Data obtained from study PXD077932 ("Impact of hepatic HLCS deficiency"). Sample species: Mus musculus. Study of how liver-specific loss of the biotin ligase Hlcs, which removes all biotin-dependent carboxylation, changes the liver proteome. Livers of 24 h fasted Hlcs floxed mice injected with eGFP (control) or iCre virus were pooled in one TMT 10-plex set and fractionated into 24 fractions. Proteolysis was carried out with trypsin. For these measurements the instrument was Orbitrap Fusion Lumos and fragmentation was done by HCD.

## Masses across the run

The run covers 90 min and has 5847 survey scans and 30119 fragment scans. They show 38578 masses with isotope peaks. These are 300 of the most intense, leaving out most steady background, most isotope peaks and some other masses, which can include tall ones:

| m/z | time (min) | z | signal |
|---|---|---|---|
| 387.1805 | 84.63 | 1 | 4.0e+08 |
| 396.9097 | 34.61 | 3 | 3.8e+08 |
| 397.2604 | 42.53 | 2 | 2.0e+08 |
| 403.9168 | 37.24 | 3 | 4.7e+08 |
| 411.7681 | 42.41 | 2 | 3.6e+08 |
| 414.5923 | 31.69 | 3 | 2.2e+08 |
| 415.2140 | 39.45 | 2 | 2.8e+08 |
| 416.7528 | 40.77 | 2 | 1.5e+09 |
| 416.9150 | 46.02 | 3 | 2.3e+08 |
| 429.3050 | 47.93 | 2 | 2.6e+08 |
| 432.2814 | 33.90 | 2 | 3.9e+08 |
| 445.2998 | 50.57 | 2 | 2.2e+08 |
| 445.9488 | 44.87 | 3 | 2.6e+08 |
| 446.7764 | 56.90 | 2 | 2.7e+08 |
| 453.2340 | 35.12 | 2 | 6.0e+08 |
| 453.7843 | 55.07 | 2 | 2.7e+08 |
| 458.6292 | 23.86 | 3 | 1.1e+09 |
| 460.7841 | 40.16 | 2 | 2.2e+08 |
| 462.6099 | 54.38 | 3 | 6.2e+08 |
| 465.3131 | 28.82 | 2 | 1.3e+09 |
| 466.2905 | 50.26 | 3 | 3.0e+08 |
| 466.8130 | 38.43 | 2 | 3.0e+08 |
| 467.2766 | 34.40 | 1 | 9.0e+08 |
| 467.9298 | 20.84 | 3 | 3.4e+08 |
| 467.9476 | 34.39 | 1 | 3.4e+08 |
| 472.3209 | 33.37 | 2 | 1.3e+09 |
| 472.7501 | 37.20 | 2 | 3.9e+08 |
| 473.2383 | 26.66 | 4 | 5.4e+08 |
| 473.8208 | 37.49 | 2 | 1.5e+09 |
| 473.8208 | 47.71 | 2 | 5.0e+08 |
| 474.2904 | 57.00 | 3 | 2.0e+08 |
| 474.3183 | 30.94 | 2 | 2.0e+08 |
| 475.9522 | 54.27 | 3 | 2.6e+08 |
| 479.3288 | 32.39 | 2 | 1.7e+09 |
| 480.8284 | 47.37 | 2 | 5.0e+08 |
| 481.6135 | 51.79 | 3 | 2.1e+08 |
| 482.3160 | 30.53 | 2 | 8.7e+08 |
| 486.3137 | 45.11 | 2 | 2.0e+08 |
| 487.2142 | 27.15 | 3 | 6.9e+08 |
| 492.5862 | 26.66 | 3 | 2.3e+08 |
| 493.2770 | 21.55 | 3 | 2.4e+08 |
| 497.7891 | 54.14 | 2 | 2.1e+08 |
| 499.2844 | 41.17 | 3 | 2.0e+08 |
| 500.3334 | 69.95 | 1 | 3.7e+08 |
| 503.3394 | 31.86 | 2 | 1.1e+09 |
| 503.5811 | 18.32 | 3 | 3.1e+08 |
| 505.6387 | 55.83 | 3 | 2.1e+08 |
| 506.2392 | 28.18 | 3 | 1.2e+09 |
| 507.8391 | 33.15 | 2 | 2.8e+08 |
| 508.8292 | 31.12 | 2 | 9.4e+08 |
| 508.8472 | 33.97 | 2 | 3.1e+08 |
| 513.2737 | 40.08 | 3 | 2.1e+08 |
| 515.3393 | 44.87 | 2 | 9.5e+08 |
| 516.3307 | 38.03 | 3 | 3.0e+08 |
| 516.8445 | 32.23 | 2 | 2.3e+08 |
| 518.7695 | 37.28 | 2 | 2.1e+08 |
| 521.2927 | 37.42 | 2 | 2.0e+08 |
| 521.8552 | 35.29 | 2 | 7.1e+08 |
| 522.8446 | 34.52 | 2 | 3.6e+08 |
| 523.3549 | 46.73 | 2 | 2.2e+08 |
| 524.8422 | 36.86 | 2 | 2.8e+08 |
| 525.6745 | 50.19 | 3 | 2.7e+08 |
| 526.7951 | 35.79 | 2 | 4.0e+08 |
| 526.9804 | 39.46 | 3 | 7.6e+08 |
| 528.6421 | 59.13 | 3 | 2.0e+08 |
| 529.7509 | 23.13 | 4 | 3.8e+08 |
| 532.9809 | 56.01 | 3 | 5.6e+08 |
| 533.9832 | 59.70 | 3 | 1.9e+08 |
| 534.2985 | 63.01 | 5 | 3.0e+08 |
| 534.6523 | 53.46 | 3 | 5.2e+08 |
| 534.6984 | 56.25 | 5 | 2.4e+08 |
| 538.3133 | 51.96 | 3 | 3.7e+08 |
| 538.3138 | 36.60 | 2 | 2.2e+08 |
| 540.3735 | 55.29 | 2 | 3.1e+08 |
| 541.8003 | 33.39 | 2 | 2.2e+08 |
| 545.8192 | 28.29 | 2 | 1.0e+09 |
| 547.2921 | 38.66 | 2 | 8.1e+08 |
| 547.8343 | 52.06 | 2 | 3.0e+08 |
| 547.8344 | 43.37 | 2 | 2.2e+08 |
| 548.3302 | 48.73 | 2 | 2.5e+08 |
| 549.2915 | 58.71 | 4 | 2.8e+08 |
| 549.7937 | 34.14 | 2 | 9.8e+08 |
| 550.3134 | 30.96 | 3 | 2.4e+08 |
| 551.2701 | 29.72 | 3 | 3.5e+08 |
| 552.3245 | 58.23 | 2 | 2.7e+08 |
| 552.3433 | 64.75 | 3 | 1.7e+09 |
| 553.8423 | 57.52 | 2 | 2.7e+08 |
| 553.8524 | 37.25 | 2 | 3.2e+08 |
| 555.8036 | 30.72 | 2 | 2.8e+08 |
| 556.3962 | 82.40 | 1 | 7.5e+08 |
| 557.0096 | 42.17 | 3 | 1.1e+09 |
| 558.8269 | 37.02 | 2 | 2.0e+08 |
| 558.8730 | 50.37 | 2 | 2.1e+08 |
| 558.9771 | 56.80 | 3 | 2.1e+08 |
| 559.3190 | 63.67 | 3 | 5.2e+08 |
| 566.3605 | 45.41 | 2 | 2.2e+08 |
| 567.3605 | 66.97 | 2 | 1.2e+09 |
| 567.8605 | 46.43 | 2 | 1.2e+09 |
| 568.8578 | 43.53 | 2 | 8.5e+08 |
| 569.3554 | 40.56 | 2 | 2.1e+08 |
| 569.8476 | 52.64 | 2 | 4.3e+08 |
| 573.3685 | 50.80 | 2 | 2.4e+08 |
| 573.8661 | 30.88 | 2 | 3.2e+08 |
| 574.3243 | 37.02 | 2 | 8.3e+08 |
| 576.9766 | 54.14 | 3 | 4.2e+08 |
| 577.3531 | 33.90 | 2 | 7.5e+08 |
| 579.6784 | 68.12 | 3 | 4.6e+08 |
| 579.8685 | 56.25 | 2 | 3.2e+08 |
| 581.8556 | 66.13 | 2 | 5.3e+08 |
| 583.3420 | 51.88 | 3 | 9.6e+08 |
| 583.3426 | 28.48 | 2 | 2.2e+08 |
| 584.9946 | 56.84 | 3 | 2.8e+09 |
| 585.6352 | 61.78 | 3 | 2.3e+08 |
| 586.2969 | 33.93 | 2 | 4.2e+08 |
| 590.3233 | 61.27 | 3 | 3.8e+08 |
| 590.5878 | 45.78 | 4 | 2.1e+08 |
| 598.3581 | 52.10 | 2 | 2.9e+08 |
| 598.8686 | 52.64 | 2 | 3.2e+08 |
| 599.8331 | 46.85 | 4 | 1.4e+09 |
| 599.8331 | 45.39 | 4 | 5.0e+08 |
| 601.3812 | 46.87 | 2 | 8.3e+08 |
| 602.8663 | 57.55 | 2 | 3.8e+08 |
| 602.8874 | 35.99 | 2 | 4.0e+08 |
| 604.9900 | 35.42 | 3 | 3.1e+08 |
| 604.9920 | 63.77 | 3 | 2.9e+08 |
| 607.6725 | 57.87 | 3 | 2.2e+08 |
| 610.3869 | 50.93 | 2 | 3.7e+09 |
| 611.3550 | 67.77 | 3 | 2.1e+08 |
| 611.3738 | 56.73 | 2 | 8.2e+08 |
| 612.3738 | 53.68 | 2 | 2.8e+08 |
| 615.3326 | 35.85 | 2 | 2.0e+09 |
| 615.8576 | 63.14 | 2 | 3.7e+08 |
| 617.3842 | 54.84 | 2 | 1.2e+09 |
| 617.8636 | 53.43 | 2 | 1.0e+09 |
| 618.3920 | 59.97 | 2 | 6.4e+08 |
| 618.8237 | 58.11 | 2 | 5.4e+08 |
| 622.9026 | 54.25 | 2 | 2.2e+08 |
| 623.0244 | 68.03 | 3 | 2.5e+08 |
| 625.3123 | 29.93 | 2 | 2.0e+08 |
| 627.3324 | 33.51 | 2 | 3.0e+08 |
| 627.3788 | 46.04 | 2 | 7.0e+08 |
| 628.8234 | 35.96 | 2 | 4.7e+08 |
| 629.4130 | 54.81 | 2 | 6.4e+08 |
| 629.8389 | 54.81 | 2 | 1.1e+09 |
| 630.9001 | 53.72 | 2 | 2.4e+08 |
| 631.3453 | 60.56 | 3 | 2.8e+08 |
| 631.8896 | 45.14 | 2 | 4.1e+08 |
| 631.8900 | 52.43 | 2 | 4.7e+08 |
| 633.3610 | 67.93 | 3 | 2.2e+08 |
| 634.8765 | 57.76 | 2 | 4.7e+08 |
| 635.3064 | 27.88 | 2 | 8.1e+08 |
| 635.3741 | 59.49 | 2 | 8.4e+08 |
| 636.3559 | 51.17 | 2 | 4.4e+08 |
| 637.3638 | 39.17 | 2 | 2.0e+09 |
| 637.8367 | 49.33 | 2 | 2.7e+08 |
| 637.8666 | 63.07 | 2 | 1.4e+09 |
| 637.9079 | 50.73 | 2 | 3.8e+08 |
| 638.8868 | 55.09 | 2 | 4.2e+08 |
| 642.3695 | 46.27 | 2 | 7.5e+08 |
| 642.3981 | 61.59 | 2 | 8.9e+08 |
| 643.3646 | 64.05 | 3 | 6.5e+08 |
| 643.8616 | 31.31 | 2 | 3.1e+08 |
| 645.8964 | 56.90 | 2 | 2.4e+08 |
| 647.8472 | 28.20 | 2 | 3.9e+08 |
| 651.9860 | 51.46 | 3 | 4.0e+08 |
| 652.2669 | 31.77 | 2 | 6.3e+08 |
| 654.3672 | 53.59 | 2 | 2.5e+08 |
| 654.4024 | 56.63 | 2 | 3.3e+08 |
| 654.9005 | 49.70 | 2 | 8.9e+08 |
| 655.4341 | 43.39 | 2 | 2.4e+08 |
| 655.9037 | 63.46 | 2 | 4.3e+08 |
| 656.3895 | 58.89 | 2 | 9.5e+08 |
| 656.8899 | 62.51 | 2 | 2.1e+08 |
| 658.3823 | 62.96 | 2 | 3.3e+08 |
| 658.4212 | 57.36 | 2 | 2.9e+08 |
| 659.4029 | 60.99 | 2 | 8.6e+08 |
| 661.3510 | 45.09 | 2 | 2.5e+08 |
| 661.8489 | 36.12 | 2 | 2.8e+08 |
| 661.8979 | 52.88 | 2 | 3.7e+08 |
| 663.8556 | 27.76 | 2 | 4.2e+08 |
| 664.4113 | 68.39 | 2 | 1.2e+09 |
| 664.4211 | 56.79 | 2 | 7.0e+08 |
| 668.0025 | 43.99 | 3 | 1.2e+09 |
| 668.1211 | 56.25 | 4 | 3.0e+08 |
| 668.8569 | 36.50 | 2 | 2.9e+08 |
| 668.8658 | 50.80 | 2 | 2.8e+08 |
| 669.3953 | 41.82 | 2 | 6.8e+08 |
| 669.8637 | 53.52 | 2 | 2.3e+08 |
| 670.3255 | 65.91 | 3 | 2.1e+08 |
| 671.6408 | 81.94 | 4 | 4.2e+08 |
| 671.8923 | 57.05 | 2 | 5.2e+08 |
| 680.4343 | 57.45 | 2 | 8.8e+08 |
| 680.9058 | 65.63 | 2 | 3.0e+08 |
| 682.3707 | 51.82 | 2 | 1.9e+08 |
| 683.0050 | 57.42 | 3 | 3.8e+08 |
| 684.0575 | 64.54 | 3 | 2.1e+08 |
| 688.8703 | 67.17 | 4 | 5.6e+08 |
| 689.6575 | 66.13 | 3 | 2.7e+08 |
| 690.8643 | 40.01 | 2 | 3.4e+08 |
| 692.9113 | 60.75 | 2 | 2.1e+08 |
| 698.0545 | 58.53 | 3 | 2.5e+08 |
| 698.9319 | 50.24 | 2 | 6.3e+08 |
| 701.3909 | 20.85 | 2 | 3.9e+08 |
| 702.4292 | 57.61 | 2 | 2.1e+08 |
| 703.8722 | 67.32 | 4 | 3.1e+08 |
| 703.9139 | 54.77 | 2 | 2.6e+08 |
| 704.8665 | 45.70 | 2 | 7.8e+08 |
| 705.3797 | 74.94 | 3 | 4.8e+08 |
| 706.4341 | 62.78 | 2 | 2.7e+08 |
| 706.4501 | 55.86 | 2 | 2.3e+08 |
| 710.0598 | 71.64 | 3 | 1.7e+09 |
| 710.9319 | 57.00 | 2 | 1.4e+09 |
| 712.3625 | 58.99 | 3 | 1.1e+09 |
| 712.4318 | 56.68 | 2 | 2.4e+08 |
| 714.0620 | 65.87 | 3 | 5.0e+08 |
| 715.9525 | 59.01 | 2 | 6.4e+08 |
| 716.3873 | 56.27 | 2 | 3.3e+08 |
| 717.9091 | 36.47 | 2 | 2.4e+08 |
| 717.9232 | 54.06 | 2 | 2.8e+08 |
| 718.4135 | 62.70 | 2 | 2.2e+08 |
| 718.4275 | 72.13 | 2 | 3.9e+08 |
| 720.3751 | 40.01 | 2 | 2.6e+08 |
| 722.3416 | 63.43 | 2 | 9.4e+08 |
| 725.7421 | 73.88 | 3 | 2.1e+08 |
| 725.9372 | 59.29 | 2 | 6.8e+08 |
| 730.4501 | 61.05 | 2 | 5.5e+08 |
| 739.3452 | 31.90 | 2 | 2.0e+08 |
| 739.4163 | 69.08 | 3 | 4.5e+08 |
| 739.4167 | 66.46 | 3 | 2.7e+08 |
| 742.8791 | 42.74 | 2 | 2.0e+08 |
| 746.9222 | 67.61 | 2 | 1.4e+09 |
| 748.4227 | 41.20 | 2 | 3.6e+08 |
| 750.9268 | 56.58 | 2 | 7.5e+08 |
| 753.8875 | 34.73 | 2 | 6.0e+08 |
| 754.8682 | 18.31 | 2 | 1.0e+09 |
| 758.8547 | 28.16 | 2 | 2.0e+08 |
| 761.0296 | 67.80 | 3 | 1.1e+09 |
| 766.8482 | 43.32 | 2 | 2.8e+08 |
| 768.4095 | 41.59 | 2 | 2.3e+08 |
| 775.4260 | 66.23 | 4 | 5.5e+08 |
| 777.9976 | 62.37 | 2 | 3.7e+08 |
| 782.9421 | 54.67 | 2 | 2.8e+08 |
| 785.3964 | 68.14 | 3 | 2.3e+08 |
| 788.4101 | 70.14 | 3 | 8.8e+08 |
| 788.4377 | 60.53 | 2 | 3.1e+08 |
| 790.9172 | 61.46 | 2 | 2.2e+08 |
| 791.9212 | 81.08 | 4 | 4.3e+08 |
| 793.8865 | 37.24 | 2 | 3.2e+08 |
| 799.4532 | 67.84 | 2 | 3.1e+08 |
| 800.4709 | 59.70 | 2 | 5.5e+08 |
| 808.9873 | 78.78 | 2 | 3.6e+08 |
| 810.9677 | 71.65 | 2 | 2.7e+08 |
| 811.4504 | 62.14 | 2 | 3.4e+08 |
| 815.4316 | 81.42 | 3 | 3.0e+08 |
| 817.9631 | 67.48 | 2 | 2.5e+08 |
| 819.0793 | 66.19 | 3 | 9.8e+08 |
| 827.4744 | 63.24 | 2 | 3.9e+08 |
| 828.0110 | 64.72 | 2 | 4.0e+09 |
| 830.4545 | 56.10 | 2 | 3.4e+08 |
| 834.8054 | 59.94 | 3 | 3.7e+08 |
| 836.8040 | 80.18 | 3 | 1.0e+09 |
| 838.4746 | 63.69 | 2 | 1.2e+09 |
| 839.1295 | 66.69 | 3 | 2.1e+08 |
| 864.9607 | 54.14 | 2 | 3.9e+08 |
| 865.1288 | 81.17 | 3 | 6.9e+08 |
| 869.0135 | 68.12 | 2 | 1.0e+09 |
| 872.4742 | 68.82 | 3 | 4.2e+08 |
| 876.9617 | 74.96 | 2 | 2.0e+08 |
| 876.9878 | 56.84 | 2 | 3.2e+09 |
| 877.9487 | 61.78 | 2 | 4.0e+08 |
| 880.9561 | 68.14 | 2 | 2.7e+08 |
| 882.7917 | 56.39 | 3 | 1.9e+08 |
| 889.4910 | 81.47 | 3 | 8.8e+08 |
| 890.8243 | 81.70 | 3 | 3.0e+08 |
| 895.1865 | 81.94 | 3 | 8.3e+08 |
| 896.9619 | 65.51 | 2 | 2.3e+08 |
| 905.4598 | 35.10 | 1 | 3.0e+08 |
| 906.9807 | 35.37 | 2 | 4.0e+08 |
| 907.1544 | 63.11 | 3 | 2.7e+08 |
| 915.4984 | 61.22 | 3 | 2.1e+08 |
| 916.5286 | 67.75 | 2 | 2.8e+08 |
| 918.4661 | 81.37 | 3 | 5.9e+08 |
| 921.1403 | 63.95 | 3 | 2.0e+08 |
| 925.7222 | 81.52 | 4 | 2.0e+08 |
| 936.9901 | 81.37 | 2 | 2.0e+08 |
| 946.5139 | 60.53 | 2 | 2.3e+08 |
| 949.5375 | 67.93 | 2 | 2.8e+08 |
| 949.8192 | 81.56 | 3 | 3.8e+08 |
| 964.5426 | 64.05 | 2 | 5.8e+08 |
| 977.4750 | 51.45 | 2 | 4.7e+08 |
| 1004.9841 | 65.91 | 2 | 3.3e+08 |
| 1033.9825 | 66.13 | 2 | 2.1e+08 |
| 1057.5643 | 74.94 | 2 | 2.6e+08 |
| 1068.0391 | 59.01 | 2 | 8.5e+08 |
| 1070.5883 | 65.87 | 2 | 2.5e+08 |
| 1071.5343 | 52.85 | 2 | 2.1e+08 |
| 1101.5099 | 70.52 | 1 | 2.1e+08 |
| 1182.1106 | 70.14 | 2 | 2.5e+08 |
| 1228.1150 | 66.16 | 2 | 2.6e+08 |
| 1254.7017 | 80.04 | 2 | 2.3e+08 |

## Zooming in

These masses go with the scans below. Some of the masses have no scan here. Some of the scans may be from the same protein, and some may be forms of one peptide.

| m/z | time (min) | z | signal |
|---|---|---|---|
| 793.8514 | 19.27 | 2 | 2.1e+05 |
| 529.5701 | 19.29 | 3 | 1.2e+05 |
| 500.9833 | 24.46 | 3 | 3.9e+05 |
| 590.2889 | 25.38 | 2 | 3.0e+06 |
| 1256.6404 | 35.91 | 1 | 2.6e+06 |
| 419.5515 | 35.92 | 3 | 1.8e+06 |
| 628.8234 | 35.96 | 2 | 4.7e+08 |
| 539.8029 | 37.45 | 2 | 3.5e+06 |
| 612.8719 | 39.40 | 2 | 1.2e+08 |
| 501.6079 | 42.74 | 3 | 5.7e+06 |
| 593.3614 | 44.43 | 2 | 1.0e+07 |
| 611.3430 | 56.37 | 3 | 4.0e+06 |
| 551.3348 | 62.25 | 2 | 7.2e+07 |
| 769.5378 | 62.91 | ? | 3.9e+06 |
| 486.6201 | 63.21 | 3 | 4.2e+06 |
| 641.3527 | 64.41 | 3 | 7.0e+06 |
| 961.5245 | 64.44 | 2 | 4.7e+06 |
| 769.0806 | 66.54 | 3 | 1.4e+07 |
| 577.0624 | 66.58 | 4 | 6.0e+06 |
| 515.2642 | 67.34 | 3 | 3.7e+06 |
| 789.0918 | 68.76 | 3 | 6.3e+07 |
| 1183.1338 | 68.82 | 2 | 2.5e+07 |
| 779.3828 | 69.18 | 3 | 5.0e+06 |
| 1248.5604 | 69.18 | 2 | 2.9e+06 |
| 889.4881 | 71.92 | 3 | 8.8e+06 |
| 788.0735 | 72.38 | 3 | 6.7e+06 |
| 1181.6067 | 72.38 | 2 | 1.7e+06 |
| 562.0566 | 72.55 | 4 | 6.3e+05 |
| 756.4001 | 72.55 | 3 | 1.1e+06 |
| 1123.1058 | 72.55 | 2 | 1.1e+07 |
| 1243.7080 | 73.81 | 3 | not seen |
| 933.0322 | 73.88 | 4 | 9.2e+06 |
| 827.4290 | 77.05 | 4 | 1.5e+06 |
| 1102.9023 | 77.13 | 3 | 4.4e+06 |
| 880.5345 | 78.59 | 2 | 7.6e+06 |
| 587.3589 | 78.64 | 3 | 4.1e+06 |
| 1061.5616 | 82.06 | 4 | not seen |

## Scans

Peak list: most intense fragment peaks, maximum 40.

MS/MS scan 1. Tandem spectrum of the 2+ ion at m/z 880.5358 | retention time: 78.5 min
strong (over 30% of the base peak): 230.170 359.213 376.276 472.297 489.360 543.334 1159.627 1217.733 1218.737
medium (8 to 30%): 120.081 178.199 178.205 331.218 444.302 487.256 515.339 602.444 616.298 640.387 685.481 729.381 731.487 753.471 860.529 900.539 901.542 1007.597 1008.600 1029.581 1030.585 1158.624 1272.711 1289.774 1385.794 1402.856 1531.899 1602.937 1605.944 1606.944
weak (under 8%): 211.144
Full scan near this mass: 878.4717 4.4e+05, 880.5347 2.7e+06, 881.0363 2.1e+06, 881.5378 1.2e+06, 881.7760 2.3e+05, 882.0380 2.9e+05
Peptide: (tmt)-ELAPLFEELIK(tmt)
Assignment confidence: firm, 99%
Not ruled out: none
Peak assignments:
120.081 → F immonium
211.144 → internal PL
230.170 → intact tag
331.218 → a1
359.213 → b1
376.276 → y1
444.302 → a2
472.297 → b2
487.256 → internal PLFE
489.360 → y2
515.339 → a3
543.334 → b3
602.444 → y3
616.298 → internal PLFEE
640.387 → b4
729.381 → internal PLFEEL
731.487 → y4
753.471 → b5
860.529 → y5
900.539 → b6
1007.597 → y6
1029.581 → b7
1158.624 → b8
1217.733 → y8

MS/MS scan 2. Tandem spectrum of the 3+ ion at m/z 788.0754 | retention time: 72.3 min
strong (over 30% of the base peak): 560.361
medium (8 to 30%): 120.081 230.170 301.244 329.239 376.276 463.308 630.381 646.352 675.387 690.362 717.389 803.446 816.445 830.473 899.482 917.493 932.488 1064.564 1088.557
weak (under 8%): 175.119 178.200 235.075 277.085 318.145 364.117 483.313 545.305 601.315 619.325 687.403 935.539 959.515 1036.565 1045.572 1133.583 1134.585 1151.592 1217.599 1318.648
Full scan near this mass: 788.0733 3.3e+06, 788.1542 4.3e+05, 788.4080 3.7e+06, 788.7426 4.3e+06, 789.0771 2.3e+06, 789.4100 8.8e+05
Peptide: (tmt)-VPGFGETFSM(ox)EFLDPSK(tmt)
Assignment confidence: firm, 99%
Not ruled out: none
Peak assignments:
120.081 → F immonium
230.170 → intact tag
235.075 → internal SM(ox)
277.085 → internal M(ox)E
301.244 → a1
329.239 → b1
364.117 → internal SM(ox)E
376.276 → y1
463.308 → y2
483.313 → b3
560.361 → y3
630.381 → b4
675.387 → y4
687.403 → b5
816.445 → b6
899.482 → b7-H2O
917.493 → b7
935.539 → y6
1036.565 → a8
1064.564 → b8
1133.583 → b9-H2O
1134.585 → b9-H2O 13C
1151.592 → b9
Apparently also in the isolation window: (tmt)-GSASSALELTEEELATAEAVR, charge 3, m/z 788.41; its peaks: y1 175.119, y5 545.305, b5 619.325, y6 646.352, b6 690.362, y7 717.389, b7 803.446, y8 830.473, b8 932.488, y9 959.515, b9 1045.572, y10 1088.557, y11 1217.599, y12 1318.648

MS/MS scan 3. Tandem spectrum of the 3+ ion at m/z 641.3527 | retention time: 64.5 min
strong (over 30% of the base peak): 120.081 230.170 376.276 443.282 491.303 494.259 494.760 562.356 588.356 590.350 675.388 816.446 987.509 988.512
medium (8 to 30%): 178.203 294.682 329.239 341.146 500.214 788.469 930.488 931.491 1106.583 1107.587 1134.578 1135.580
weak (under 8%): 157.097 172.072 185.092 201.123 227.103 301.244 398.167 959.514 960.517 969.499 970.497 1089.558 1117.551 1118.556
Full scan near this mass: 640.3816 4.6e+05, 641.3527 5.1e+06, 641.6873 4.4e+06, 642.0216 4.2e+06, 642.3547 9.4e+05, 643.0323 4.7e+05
Peptide: (tmt)-VNFPENGFLSPDK(tmt)
Assignment confidence: firm, 99%
Not ruled out: none
Peak assignments:
120.081 → F immonium
157.097 → internal SP-CO
172.072 → internal NG
185.092 → internal SP
201.123 → internal LS
227.103 → internal PE
230.170 → intact tag
294.682 → y3^2+
301.244 → a1
329.239 → b1
341.146 → internal PEN
376.276 → y1
398.167 → internal PENG
443.282 → b2
491.303 → y2
562.356 → a3
588.356 → y3
590.350 → b3
675.388 → y4
788.469 → y5
816.446 → b5
930.488 → b6
931.491 → b6 13C
959.514 → a7
960.517 → a7 13C
969.499 → b7-H2O
987.509 → b7
988.512 → b7 13C
1106.583 → a8
1117.551 → b8-NH3
1118.556 → b8-NH3 13C
1134.578 → b8

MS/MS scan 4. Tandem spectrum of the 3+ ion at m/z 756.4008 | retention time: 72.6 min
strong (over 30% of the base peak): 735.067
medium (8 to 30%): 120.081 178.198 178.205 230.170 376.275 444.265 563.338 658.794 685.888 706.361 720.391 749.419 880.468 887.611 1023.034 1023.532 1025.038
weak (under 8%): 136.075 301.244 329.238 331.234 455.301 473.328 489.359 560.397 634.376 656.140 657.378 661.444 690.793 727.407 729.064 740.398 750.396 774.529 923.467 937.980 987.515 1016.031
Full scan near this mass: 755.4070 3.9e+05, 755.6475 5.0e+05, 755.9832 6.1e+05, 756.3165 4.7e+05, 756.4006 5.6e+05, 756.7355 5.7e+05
Peptide: (tmt)-VDFDTM(ox)STTDLLTALK(tmt), carrying a sodium ion in place of a proton (+21.982 Da) at an undetermined site
Assignment confidence: good, 90%
Not ruled out: none
Peak assignments:
120.081 → F immonium
230.170 → intact tag
301.244 → a1
329.238 → b1
376.275 → y1
444.265 → b2
489.359 → y2
560.397 → y3
563.338 → y8^2+
657.378 → y10^2+
661.444 → y4
706.361 → b4
735.067 → parent-CH4SO^3+
750.396 → parent-H2O^3+
774.529 → y5
887.611 → y6

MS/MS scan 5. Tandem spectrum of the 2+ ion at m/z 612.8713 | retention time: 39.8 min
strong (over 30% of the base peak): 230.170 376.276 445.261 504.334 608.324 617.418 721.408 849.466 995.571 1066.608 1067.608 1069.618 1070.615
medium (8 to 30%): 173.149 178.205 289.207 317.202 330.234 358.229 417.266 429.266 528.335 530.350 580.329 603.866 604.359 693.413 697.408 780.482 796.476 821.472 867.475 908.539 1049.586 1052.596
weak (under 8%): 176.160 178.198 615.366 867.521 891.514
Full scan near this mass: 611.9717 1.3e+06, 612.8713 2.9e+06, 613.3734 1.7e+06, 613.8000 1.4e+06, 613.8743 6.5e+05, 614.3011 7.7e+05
Peptide: (tmt)-QAVSSFK(tmt)
Assignment confidence: firm, 98%
Not ruled out: none
Peak assignments:
230.170 → intact tag
330.234 → a1
358.229 → b1
376.276 → y1
429.266 → b2
528.335 → b3
603.866 → parent-H2O^2+
604.359 → parent-NH3^2+
615.366 → b4
697.408 → y4
796.476 → y5
821.472 → a6
849.466 → b6
867.521 → y6

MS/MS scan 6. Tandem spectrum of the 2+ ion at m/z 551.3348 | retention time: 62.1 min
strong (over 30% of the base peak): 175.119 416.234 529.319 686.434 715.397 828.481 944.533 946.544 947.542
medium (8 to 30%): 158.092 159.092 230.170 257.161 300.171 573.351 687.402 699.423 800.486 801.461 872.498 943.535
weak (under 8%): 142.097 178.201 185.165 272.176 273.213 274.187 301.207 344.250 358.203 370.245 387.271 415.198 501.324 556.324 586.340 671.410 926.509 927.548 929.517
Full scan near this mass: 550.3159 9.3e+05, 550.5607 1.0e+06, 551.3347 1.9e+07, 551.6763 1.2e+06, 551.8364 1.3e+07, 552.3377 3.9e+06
Peptide: (tmt)-ADIWLVR
Assignment confidence: firm, 99%
Not ruled out: none
Peak assignments:
158.092 → y1-NH3
159.092 → W immonium
175.119 → y1
230.170 → intact tag
257.161 → y2-NH3
272.176 → internal IW-CO
273.213 → a1
274.187 → y2
300.171 → internal IW
301.207 → b1
370.245 → y3-NH3
387.271 → y3
415.198 → internal DIW
416.234 → b2
501.324 → a3
529.319 → b3
556.324 → y4-NH3
573.351 → y4
686.434 → y5
687.402 → a4
715.397 → b4
800.486 → a5
801.461 → y6
828.481 → b5
927.548 → b6

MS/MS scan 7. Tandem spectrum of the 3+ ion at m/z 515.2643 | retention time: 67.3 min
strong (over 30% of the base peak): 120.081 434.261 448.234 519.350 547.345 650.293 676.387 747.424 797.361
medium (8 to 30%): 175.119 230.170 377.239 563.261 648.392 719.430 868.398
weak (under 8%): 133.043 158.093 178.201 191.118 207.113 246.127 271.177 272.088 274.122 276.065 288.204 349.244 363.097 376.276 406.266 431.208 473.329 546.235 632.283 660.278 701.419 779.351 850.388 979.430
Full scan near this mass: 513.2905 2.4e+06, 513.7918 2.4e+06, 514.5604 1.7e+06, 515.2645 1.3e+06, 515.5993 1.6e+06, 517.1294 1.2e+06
Peptide: (tmt)-FGIEAFSDC(cam)LR
Assignment confidence: firm, 99%
Not ruled out: none
Peak assignments:
120.081 → F immonium
133.043 → C(cam) immonium
158.093 → y1-NH3
175.119 → y1
230.170 → intact tag
246.127 → internal C(cam)L-CO
271.177 → y2-NH3
274.122 → internal C(cam)L
276.065 → internal DC(cam)
288.204 → y2
349.244 → a1
363.097 → internal SDC(cam)
377.239 → b1
406.266 → a2
431.208 → y3-NH3
434.261 → b2
448.234 → y3
519.350 → a3
546.235 → y4-NH3
547.345 → b3
563.261 → y4
632.283 → y5-H2O
648.392 → a4
650.293 → y5
676.387 → b4
719.430 → a5
747.424 → b5
779.351 → y6-H2O
797.361 → y6
850.388 → y7-H2O
868.398 → y7
979.430 → y8-H2O

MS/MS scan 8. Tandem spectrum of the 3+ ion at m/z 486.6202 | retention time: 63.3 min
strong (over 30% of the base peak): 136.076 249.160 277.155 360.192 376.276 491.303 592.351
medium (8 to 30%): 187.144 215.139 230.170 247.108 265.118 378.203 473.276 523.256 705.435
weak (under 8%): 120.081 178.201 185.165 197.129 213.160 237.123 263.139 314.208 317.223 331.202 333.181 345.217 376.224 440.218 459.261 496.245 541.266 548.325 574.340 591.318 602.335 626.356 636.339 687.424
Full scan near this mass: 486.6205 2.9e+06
Peptide: YLYTLVITDK(tmt)
Assignment confidence: firm, 99%
Not ruled out: none
Peak assignments:
136.076 → Y immonium
185.165 → internal LV-CO
187.144 → internal TL-CO
197.129 → internal TL-H2O
213.160 → internal LV
215.139 → internal TL
230.170 → intact tag
237.123 → internal YT-CO
247.108 → internal YT-H2O
249.160 → a2
265.118 → internal YT
277.155 → b2
314.208 → internal TLV
360.192 → internal LYT-H2O
376.276 → y1
378.203 → internal LYT
440.218 → b3
491.303 → y2
523.256 → b4-H2O
541.266 → b4
574.340 → y3-H2O
592.351 → y3
636.339 → b5-H2O
687.424 → y4-H2O
705.435 → y4

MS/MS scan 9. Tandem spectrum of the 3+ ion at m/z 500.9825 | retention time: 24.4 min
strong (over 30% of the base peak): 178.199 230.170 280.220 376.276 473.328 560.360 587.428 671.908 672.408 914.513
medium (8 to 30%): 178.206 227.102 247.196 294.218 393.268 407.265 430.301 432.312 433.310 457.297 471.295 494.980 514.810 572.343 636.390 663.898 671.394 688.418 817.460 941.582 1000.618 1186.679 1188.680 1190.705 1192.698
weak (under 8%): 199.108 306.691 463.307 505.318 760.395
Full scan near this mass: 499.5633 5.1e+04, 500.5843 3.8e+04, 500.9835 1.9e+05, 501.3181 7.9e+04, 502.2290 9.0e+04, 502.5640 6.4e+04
Peptide: (tmt)-K(tmt)PEQSPK(tmt)
Assignment confidence: firm, 99%
Not ruled out: none
Peak assignments:
199.108 → internal PE-CO
227.102 → internal PE
230.170 → intact tag
294.218 → b1^2+
376.276 → y1
407.265 → b3^2+
471.295 → b4^2+
473.328 → y2
494.980 → parent-H2O^3+
514.810 → b5^2+
560.360 → y3
587.428 → b1
671.394 → y4-NH3
688.418 → y4
817.460 → y5
914.513 → y6
941.582 → b4

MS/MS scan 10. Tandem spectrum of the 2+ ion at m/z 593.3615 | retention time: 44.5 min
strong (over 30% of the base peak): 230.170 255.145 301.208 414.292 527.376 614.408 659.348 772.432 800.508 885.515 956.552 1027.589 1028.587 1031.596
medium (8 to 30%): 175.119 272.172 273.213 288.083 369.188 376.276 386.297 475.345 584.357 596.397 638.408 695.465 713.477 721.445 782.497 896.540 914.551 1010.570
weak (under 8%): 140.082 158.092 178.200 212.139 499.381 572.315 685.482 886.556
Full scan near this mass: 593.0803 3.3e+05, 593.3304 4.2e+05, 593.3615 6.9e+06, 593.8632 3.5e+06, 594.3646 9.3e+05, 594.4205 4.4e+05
Peptide: (tmt)-ALISVSNPR
Assignment confidence: firm, 99%
Not ruled out: none
Peak assignments:
158.092 → y1-NH3
175.119 → y1
230.170 → intact tag
255.145 → y2-NH3
272.172 → y2
273.213 → a1
301.208 → b1
369.188 → y3-NH3
386.297 → a2
414.292 → b2
499.381 → a3
527.376 → b3
572.315 → y5
584.357 → parent-H2O^2+
596.397 → b4-H2O
614.408 → b4
659.348 → y6
685.482 → a5
695.465 → b5-H2O
713.477 → b5
772.432 → y7
782.497 → b6-H2O
800.508 → b6
885.515 → y8
886.556 → a7
896.540 → b7-H2O
914.551 → b7

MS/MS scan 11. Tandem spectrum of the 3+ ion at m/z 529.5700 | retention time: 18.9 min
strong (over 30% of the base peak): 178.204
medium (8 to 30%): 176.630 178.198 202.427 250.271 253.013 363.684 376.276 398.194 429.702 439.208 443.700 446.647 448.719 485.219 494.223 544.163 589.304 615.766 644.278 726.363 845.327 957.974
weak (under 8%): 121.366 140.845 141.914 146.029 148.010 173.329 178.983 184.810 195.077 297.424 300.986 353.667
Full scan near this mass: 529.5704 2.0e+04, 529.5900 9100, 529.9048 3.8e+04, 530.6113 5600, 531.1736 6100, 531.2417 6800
Peptide: (tmt)-EETHC(cam)TQDGPSP
Assignment confidence: firm, 99%
Not ruled out: none
Peak assignments:
363.684 → b4^2+
443.700 → b5^2+
485.219 → b6-H2O^2+
494.223 → b6^2+
589.304 → b3
615.766 → b8^2+
644.278 → b9^2+
726.363 → b4

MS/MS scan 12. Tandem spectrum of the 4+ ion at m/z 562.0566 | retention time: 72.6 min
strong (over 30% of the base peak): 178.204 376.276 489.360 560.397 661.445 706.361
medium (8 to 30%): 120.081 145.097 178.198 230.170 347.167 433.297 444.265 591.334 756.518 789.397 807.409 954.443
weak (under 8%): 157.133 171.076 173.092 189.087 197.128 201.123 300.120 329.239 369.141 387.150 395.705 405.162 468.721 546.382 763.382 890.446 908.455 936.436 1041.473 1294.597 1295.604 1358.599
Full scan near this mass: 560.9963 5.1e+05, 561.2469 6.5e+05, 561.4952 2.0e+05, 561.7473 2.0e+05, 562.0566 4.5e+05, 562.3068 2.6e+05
Against scan 4, the neutral mass is about 21.98 Da lighter. The peaks in common include scan 4's b1, b2, b4, y1, y2, y3 and y4.
Peptide: (tmt)-VDFDTM(ox)STTDLLTALK(tmt)
Assignment confidence: firm, 99%
Not ruled out: none
Peak assignments:
120.081 → F immonium
145.097 → internal TA-CO
171.076 → internal ST-H2O
173.092 → internal TA
189.087 → internal ST
230.170 → intact tag
329.239 → b1
376.276 → y1
405.162 → internal STTD
444.265 → b2
489.360 → y2
560.397 → y3
591.334 → b3
661.445 → y4
706.361 → b4
756.518 → y5-H2O
789.397 → b5-H2O
807.409 → b5
890.446 → b6-CH4SO
936.436 → b6-H2O
954.443 → b6
1041.473 → b7
1294.597 → b10-CH4SO
1295.604 → b10-CH4SO 13C
1358.599 → b10

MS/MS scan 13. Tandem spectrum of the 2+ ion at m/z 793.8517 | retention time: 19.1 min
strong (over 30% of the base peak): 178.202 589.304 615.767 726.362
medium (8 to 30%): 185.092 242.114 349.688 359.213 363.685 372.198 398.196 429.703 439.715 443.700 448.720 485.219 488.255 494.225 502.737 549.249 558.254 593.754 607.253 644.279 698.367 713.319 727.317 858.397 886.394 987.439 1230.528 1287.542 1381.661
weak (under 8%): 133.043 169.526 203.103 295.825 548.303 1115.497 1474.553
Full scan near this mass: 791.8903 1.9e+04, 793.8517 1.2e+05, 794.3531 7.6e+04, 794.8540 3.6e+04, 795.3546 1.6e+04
Same neutral mass as scan 11, at another charge and at about the same time. Shared peaks include that scan's b3, b4, b6^2+, b8^2+ and b9^2+.
Peptide: (tmt)-EETHC(cam)TQDGPSP
Assignment confidence: firm, 99%
Not ruled out: none
Peak assignments:
133.043 → C(cam) immonium
185.092 → y2-H2O
203.103 → y2
242.114 → internal GPS
359.213 → b1
485.219 → b6-H2O^2+
488.255 → b2
494.225 → b6^2+
549.249 → b7-H2O^2+
558.254 → b7^2+
589.304 → b3
607.253 → b8-NH3^2+
615.767 → b8^2+
644.279 → b9^2+
698.367 → a4
726.362 → b4
727.317 → b11-H2O^2+
858.397 → a5
886.394 → b5
987.439 → b6
1115.497 → b7
1230.528 → b8
1287.542 → b9

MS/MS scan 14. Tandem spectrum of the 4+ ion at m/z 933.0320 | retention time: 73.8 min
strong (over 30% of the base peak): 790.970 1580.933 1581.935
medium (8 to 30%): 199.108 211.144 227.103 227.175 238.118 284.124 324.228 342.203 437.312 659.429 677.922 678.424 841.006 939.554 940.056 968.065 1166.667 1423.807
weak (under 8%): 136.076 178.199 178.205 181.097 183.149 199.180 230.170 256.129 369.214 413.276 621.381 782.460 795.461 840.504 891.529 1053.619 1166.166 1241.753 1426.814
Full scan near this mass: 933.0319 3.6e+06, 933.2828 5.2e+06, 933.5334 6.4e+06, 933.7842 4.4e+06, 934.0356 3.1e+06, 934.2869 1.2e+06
Peptide: LLDVPILLTEQYPEGLGPTVPELGAQGIRPVSK(tmt)
Assignment confidence: good, 90%
Not ruled out: none
Peak assignments:
136.076 → Y immonium
181.097 → internal PT-H2O
183.149 → internal PI-CO
199.108 → internal PT
199.180 → a2
211.144 → internal PI
227.103 → internal PE
227.175 → b2
230.170 → intact tag
238.118 → internal GPT-H2O
256.129 → internal GPT
284.124 → internal PEG
324.228 → internal PIL
342.203 → b3
369.214 → internal LGPT
437.312 → internal PILL
621.381 → y10^2+
659.429 → y4
677.922 → y11^2+
678.424 → y11^2+ 13C
782.460 → y13-NH3^2+
790.970 → y13^2+
840.504 → y14^2+
841.006 → y14^2+ 13C
939.554 → y16^2+
940.056 → y16^2+ 13C
968.065 → y17^2+
1166.166 → y21^2+
1241.753 → y10
1580.933 → y13
1581.935 → y13 13C

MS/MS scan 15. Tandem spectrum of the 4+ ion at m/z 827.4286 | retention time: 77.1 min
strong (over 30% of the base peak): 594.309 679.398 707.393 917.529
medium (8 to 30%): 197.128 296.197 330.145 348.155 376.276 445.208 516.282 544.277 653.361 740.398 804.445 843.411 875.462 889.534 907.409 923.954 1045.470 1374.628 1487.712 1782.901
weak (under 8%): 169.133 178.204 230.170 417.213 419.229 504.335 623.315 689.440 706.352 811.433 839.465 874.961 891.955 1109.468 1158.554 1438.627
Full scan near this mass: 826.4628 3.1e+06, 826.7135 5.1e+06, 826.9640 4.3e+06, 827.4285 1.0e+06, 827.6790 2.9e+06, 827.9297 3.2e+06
Peptide: (tmt)-YSGGLPLPPSYVPVVLSELSDHM(ox)TFAER
Assignment confidence: good, 90%
Not ruled out: none
Peak assignments:
169.133 → internal VP-CO
197.128 → internal VP
230.170 → intact tag
296.197 → internal VPV
330.145 → internal PSY-H2O
348.155 → internal PSY
445.208 → internal PPSY
544.277 → internal PPSYV
594.309 → b4
623.315 → y5
679.398 → a5
706.352 → y6-CH4SO
707.393 → b5
804.445 → b6
811.433 → parent-CH4SO^4+
843.411 → y7-CH4SO
889.534 → a7
891.955 → y16-CH4SO^2+
907.409 → y7
917.529 → b7
923.954 → y16^2+
1045.470 → y9-CH4SO
1109.468 → y9
1158.554 → y10-CH4SO
1374.628 → y12-CH4SO
1438.627 → y12
1487.712 → y13-CH4SO
1782.901 → y16-CH4SO

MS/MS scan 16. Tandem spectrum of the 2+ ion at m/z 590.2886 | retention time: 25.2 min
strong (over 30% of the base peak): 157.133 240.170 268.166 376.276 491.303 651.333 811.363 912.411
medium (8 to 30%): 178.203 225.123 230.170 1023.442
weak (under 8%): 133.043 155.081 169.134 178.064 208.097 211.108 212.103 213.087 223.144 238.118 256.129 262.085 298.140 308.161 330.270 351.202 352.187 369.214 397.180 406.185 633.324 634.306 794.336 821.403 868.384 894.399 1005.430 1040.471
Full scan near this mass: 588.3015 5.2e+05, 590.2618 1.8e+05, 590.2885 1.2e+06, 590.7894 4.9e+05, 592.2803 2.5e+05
Peptide: no reliable match

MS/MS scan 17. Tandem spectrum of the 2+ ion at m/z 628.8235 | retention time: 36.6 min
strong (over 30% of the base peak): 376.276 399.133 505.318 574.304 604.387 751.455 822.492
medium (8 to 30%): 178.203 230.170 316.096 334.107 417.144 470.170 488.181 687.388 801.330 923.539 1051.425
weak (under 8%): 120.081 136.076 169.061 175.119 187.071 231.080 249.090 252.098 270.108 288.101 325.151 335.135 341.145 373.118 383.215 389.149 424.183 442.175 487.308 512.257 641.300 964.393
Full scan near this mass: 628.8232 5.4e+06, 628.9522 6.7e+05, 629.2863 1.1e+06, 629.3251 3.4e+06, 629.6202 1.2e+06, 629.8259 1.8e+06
Peptide: EGM(ox)TAFVEK(tmt)
Assignment confidence: firm, 99%
Not ruled out: none
Peak assignments:
120.081 → F immonium
169.061 → b2-H2O
187.071 → b2
230.170 → intact tag
231.080 → internal M(ox)T-H2O
249.090 → internal M(ox)T
270.108 → b3-CH4SO
316.096 → b3-H2O
334.107 → b3
376.276 → y1
417.144 → b4-H2O
487.308 → y2-H2O
488.181 → b5-H2O
505.318 → y2
604.387 → y3
751.455 → y4
822.492 → y5
923.539 → y6

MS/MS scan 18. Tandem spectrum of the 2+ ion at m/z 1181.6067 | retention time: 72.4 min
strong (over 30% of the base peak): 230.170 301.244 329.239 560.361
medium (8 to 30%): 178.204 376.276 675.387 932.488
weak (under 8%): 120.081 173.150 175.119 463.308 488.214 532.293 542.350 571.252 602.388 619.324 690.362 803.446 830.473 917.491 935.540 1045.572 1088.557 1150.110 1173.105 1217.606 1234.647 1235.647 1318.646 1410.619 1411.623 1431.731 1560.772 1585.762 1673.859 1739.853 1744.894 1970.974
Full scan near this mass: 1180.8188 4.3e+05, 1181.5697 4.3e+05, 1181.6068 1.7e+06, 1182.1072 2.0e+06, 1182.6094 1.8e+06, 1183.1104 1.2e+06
Same neutral mass as scan 2, at another charge and at about the same time. Shared peaks include scan 2's b1, b7, y1, y2, y3, y4 and y6.
Peptide: (tmt)-VPGFGETFSM(ox)EFLDPSK(tmt)
Assignment confidence: good, 90%
Not ruled out: none
Peak assignments:
120.081 → F immonium
230.170 → intact tag
301.244 → a1
329.239 → b1
376.276 → y1
463.308 → y2
488.214 → internal PGFGE
542.350 → y3-H2O
560.361 → y3
675.387 → y4
917.491 → b7
935.540 → y6
1234.647 → y9-CH4SO
1235.647 → y9-CH4SO 13C
Apparently also in the isolation window: (tmt)-GSASSALELTEEELATAEAVR, charge 2, m/z 1182.11; its peaks: y1 175.119, b4 532.293, b5 619.324, b6 690.362, b7 803.446, y8 830.473, b8 932.488, b9 1045.572, y10 1088.557, y11 1217.606, y12 1318.646, y13 1431.731, y14 1560.772, y15 1673.859, y16 1744.894

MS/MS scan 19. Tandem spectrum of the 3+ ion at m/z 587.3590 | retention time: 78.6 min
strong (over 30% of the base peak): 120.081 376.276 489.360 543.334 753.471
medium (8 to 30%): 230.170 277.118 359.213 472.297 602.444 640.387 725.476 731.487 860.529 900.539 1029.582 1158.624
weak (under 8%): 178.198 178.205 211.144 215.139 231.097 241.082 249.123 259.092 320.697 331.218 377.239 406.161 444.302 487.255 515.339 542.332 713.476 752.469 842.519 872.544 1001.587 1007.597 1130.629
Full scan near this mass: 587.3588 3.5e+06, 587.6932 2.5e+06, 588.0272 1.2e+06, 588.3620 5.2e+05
The same neutral mass as scan 1, in a different charge state and at about the same time. Recurring here: that scan's b7, b8, y1, y2, y3, y4, y5 and y6.
Peptide: (tmt)-ELAPLFEELIK(tmt)
Assignment confidence: firm, 99%
Not ruled out: none
Peak assignments:
120.081 → F immonium
211.144 → internal PL
230.170 → intact tag
231.097 → internal EE-CO
241.082 → internal EE-H2O
249.123 → internal FE-CO
259.092 → internal EE
277.118 → internal FE
331.218 → a1
359.213 → b1
376.276 → y1
406.161 → internal FEE
444.302 → a2
472.297 → b2
487.255 → internal PLFE
489.360 → y2
515.339 → a3
543.334 → b3
602.444 → y3
640.387 → b4
713.476 → y4-H2O
725.476 → a5
731.487 → y4
753.471 → b5
842.519 → y5-H2O
860.529 → y5
872.544 → a6
900.539 → b6
1001.587 → a7
1007.597 → y6
1029.582 → b7
1130.629 → a8
1158.624 → b8

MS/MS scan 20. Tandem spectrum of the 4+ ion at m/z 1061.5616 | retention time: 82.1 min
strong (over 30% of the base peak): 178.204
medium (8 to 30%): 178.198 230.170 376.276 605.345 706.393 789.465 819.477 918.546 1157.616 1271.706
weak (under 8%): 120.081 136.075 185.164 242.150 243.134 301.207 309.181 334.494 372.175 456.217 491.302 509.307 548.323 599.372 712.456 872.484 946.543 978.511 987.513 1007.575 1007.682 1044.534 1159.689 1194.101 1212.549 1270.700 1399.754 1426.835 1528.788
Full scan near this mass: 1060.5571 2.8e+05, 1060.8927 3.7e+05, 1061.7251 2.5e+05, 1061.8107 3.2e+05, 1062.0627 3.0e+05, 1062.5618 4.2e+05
Peptide: (tmt)-ALNALC(cam)N(deam)GLIEELNQALETFEQDPAVGAIVLTGGDK(tmt)
Assignment confidence: firm, 99%
Not ruled out: none
Peak assignments:
120.081 → F immonium
230.170 → intact tag
242.150 → internal GAI
243.134 → internal IE
301.207 → b1
372.175 → internal IEE
376.276 → y1
491.302 → y2
509.307 → internal PAVGAI
548.323 → y3
599.372 → b4
605.345 → y4
706.393 → y5
712.456 → b5
819.477 → y6
872.484 → b6
918.546 → y7
987.513 → b7
1044.534 → b8
1157.616 → b9
1159.689 → y10
1270.700 → b10
1399.754 → b11
1426.835 → y13
1528.788 → b12

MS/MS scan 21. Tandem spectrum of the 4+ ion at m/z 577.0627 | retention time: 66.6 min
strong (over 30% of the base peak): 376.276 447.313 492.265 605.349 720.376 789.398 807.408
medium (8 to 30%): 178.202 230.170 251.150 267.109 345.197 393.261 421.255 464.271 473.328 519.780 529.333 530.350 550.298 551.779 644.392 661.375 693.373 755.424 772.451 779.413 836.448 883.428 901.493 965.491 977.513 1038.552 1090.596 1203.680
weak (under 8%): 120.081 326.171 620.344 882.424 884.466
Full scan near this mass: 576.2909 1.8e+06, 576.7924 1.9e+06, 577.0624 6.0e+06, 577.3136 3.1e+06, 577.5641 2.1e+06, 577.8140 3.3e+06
Peptide: (tmt)-DFIDSLGLLHEQNM(ox)AK(tmt)
Assignment confidence: firm, 99%
Not ruled out: none
Peak assignments:
120.081 → F immonium
230.170 → intact tag
251.150 → internal LH
267.109 → internal HE
345.197 → b1
376.276 → y1
421.255 → internal GLLH
447.313 → y2
464.271 → a2
492.265 → b2
519.780 → y7-CH4SO^2+
530.350 → y3-CH4SO
551.779 → y7^2+
605.349 → b3
644.392 → y4-CH4SO
661.375 → y10-CH4SO^2+
693.373 → y10^2+
720.376 → b4
772.451 → y5-CH4SO
779.413 → a5
789.398 → b5-H2O
807.408 → b5
836.448 → y5
901.493 → y6-CH4SO
965.491 → y6
977.513 → b7
1038.552 → y7-CH4SO
1090.596 → b8
1203.680 → b9

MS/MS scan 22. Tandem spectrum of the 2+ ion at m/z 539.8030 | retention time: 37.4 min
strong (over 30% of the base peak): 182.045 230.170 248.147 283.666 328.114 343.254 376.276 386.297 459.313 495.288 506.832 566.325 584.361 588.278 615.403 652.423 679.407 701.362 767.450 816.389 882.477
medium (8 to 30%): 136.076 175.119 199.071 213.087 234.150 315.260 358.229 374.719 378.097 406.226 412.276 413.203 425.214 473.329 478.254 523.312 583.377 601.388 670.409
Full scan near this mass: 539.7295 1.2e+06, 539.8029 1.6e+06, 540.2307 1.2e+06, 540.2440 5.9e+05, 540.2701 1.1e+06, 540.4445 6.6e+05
Peptide: VPDDIYK(tmt)
Assignment confidence: firm, 98%
Not ruled out: none
Peak assignments:
136.076 → Y immonium
230.170 → intact tag
328.114 → internal PDD
376.276 → y1
652.423 → y3
767.450 → y4
882.477 → y5

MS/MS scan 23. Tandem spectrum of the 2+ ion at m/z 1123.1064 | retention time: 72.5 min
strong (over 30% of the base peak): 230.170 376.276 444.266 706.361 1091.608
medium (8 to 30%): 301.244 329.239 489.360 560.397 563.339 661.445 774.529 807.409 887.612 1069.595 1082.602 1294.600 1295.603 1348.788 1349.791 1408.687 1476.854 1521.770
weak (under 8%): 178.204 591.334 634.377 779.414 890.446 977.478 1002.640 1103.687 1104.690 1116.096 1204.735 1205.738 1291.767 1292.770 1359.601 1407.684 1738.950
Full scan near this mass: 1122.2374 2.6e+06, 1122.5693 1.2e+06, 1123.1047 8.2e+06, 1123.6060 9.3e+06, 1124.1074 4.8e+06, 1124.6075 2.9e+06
Same neutral mass as scan 12, in a different charge state and at about the same time. Recurring here: scan 12's b2, b3, b4, b5, y1, y2, y3 and y4.
Peptide: (tmt)-VDFDTM(ox)STTDLLTALK(tmt)
Assignment confidence: firm, 99%
Not ruled out: none
Peak assignments:
230.170 → intact tag
301.244 → a1
329.239 → b1
376.276 → y1
444.266 → b2
489.360 → y2
560.397 → y3
563.339 → a3
591.334 → b3
661.445 → y4
706.361 → b4
774.529 → y5
779.414 → a5
807.409 → b5
887.612 → y6
890.446 → b6-CH4SO
977.478 → b7-CH4SO
1002.640 → y7
1103.687 → y8
1104.690 → y8 13C
1204.735 → y9
1205.738 → y9 13C
1291.767 → y10
1292.770 → y10 13C
1294.600 → b10-CH4SO
1295.603 → b10-CH4SO 13C
1407.684 → b11-CH4SO
1408.687 → b11-CH4SO 13C

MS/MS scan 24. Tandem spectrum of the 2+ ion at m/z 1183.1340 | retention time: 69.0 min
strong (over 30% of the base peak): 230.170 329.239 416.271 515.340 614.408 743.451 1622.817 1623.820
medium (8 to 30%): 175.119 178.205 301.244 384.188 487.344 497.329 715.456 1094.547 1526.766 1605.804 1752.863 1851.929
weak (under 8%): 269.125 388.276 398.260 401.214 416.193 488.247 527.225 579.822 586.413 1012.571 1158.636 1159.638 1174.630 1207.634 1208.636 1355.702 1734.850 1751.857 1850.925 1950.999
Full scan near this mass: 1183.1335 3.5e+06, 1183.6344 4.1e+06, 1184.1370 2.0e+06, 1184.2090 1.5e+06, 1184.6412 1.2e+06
Peptide: (tmt)-VSVVEPGNFIAATSLYSPER
Assignment confidence: firm, 99%
Not ruled out: none
Peak assignments:
175.119 → y1
230.170 → intact tag
269.125 → internal PGN
301.244 → a1
329.239 → b1
384.188 → y3-NH3
388.276 → a2
398.260 → b2-H2O
401.214 → y3
416.193 → internal PGNF
416.271 → b2
487.344 → a3
488.247 → y4
497.329 → b3-H2O
515.340 → b3
586.413 → a4
614.408 → b4
715.456 → a5
743.451 → b5
1094.547 → y10
1158.636 → b9
1159.638 → b9 13C
1174.630 → parent-NH3^2+
1207.634 → y11
1208.636 → y11 13C
1605.804 → y15-NH3
1622.817 → y15
1751.857 → y16
1850.925 → y17

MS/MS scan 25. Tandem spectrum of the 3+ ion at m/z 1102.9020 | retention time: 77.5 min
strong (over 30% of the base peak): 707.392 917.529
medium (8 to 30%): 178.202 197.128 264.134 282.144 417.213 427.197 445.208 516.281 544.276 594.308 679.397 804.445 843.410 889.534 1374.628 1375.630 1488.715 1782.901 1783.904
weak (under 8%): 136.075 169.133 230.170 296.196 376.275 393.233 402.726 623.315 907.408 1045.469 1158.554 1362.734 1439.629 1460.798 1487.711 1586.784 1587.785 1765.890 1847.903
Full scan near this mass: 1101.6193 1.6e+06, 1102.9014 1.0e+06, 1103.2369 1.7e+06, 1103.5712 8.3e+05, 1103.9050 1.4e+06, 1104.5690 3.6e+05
The same neutral mass as scan 15, at another charge and at about the same time. Recurring here: that scan's b4, b5, b6, b7, y5 and y7.
Peptide: (tmt)-YSGGLPLPPSYVPVVLSELSDHM(ox)TFAER
Assignment confidence: good, 90%
Not ruled out: none
Peak assignments:
136.075 → Y immonium
169.133 → internal VP-CO
197.128 → internal VP
230.170 → intact tag
264.134 → internal PPS-H2O
282.144 → internal PPS
296.196 → internal VPV
393.233 → b1
445.208 → internal PPSY
544.276 → internal PPSYV
594.308 → b4
623.315 → y5
679.397 → a5
707.392 → b5
804.445 → b6
843.410 → y7-CH4SO
889.534 → a7
907.408 → y7
917.529 → b7
1045.469 → y9-CH4SO
1158.554 → y10-CH4SO
1374.628 → y12-CH4SO
1375.630 → y12-CH4SO 13C
1460.798 → b12
1487.711 → y13-CH4SO
1488.715 → y13-CH4SO 13C
1586.784 → y14-CH4SO
1587.785 → y14-CH4SO 13C
1782.901 → y16-CH4SO
1783.904 → y16-CH4SO 13C

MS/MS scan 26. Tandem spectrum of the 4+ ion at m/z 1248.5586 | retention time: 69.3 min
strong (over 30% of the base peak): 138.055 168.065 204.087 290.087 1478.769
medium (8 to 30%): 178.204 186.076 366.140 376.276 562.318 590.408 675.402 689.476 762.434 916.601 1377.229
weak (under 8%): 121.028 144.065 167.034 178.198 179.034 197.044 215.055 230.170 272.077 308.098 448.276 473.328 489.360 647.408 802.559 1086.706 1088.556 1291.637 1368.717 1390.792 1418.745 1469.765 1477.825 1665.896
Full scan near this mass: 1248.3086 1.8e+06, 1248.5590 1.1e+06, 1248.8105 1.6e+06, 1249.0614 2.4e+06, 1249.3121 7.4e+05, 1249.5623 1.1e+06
Peptide: none found

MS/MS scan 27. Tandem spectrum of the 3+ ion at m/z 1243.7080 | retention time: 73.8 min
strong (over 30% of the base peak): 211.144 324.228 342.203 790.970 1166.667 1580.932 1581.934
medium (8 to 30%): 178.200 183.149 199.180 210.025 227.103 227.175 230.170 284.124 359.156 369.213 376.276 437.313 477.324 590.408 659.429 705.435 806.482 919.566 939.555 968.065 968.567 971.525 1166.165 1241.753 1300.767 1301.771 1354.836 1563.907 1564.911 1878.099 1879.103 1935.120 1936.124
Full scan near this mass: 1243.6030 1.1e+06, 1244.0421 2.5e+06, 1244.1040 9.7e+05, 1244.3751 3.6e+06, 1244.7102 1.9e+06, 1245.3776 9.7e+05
The same neutral mass as scan 14, at another charge and at about the same time. The peaks in common include that scan's b3, y4, y10, y13, y13^2+, y16^2+, y17^2+ and y21^2+.
Peptide: LLDVPILLTEQYPEGLGPTVPELGAQGIRPVSK(tmt)
Assignment confidence: good, 90%
Not ruled out: none
Peak assignments:
199.180 → a2
227.175 → b2
230.170 → intact tag
284.124 → internal PEG
324.228 → internal PIL
342.203 → b3
359.156 → internal TEQ
369.213 → internal LGPT
376.276 → y1
437.313 → internal PILL
659.429 → y4
790.970 → y13^2+
939.555 → y16^2+
968.065 → y17^2+
968.567 → y17^2+ 13C
1166.165 → y21^2+
1241.753 → y10
1354.836 → y11
1563.907 → y13-NH3
1564.911 → y13-NH3 13C
1580.932 → y13
1581.934 → y13 13C
1878.099 → y16
1879.103 → y16 13C
1935.120 → y17
1936.124 → y17 13C

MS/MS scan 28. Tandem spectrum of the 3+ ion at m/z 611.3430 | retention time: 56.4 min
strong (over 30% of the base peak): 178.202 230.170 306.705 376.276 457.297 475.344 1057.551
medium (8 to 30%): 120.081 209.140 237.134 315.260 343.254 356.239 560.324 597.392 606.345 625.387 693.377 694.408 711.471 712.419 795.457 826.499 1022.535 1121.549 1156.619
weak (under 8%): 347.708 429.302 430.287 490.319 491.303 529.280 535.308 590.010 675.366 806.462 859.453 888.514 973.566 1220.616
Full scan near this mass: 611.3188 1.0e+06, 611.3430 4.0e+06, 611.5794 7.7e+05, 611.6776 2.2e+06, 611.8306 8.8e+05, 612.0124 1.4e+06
Peptide: (tmt)-INPASM(ox)FDVHVK(tmt)
Assignment confidence: firm, 99%
Not ruled out: none
Peak assignments:
120.081 → F immonium
209.140 → internal VH-CO
230.170 → intact tag
237.134 → internal VH
306.705 → y3^2+
315.260 → a1
343.254 → b1
356.239 → y4^2+
376.276 → y1
429.302 → a2
457.297 → b2
475.344 → y2
590.010 → parent-CH4SO^3+
597.392 → a4
625.387 → b4
694.408 → b5-H2O
711.471 → y4
712.419 → b5
795.457 → b6-CH4SO
826.499 → y5
859.453 → b6
973.566 → y6
1057.551 → b8-CH4SO
1121.549 → b8
1156.619 → b9-CH4SO
1220.616 → b9

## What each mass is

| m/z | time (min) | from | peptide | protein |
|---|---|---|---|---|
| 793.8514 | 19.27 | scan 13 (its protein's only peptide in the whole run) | (tmt)-EETHC(cam)TQDGPSP | Lamp1 (rests on one peptide) |
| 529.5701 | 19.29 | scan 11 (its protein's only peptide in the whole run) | (tmt)-EETHC(cam)TQDGPSP | Lamp1 (rests on one peptide) |
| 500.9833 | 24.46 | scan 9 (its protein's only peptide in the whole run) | (tmt)-K(tmt)PEQSPK(tmt) | Ig kappa chain V-V region MOPC 21 (P01634) (or a close relative) (rests on one peptide) |
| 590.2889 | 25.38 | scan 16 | unlabelled | - |
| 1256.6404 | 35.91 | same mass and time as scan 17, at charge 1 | EGM(ox)TAFVEK(tmt) | Echs1 |
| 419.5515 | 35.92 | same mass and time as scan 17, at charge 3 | EGM(ox)TAFVEK(tmt) | Echs1 |
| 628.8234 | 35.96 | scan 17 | EGM(ox)TAFVEK(tmt) | Echs1 |
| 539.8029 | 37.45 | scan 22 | VPDDIYK(tmt) | Psmd2 |
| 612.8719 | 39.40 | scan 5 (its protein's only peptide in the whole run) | (tmt)-QAVSSFK(tmt) | Dym (rests on one peptide) |
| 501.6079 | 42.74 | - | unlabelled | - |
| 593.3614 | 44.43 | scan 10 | (tmt)-ALISVSNPR | Psmd2 |
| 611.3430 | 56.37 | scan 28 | (tmt)-INPASM(ox)FDVHVK(tmt) | Pygb |
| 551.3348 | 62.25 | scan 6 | (tmt)-ADIWLVR | Ugt2b1 |
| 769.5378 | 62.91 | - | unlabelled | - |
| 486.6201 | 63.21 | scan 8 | YLYTLVITDK(tmt) | Rpl38 |
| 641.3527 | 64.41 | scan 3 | (tmt)-VNFPENGFLSPDK(tmt) | Dnaja1 |
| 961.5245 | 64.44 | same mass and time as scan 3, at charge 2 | (tmt)-VNFPENGFLSPDK(tmt) | Dnaja1 |
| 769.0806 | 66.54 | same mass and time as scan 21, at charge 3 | (tmt)-DFIDSLGLLHEQNM(ox)AK(tmt) | Eif3m |
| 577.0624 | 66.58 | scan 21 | (tmt)-DFIDSLGLLHEQNM(ox)AK(tmt) | Eif3m |
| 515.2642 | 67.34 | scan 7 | (tmt)-FGIEAFSDC(cam)LR | Bdh1 |
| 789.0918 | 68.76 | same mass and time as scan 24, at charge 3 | (tmt)-VSVVEPGNFIAATSLYSPER | Bdh1 |
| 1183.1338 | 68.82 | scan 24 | (tmt)-VSVVEPGNFIAATSLYSPER | Bdh1 |
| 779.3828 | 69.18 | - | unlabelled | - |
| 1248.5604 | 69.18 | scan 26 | unlabelled | - |
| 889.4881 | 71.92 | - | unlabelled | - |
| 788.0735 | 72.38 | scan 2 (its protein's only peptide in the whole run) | (tmt)-VPGFGETFSM(ox)EFLDPSK(tmt) | Pla2g15 (rests on one peptide) |
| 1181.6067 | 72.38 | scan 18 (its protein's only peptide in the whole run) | (tmt)-VPGFGETFSM(ox)EFLDPSK(tmt) | Pla2g15 (rests on one peptide) |
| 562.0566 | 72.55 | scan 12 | (tmt)-VDFDTM(ox)STTDLLTALK(tmt) | Ugt2b1 |
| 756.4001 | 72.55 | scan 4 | (tmt)-VDFDTM(ox)STTDLLTALK(tmt) with a sodium ion in place of a proton (+21.982 Da) (unlocalised) | Ugt2b1 |
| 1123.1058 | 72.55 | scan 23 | (tmt)-VDFDTM(ox)STTDLLTALK(tmt) | Ugt2b1 |
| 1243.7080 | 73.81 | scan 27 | LLDVPILLTEQYPEGLGPTVPELGAQGIRPVSK(tmt) | Isoc2a |
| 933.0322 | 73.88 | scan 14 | LLDVPILLTEQYPEGLGPTVPELGAQGIRPVSK(tmt) | Isoc2a |
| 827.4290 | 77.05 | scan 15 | (tmt)-YSGGLPLPPSYVPVVLSELSDHM(ox)TFAER | Ugt2b1 |
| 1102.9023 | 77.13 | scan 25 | (tmt)-YSGGLPLPPSYVPVVLSELSDHM(ox)TFAER | Ugt2b1 |
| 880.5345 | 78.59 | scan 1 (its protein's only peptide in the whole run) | (tmt)-ELAPLFEELIK(tmt) | Lamtor3 (rests on one peptide) |
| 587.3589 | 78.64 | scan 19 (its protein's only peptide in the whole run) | (tmt)-ELAPLFEELIK(tmt) | Lamtor3 (rests on one peptide) |
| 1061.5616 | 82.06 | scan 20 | (tmt)-ALNALC(cam)N(deam)GLIEELNQALETFEQDPAVGAIVLTGGDK(tmt) | Echs1 |

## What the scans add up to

- Scans 4, 6, 12, 15, 23 and 25: 3 peptides of UDP-glucuronosyltransferase (Ugt2b1, Q8R084). These scans cover residues 184-211, 254-260 and 416-431 of its 529 residues.
- Scans 7 and 24: 2 peptides of D-beta-hydroxybutyrate dehydrogenase, mitochondrial (Bdh1, Q80XN0). These scans cover residues 213-223 and 233-252 of its 343 residues.
- Scans 10 and 22: 2 peptides of 26S proteasome non-ATPase regulatory subunit 2 (Psmd2, Q8VDM4). These scans cover residues 344-350 and 695-703 of its 908 residues.
- Scans 17 and 20: 2 peptides of Enoyl-CoA hydratase, mitochondrial (Echs1, Q8BH95). These scans cover residues 57-92 and 274-282 of its 290 residues.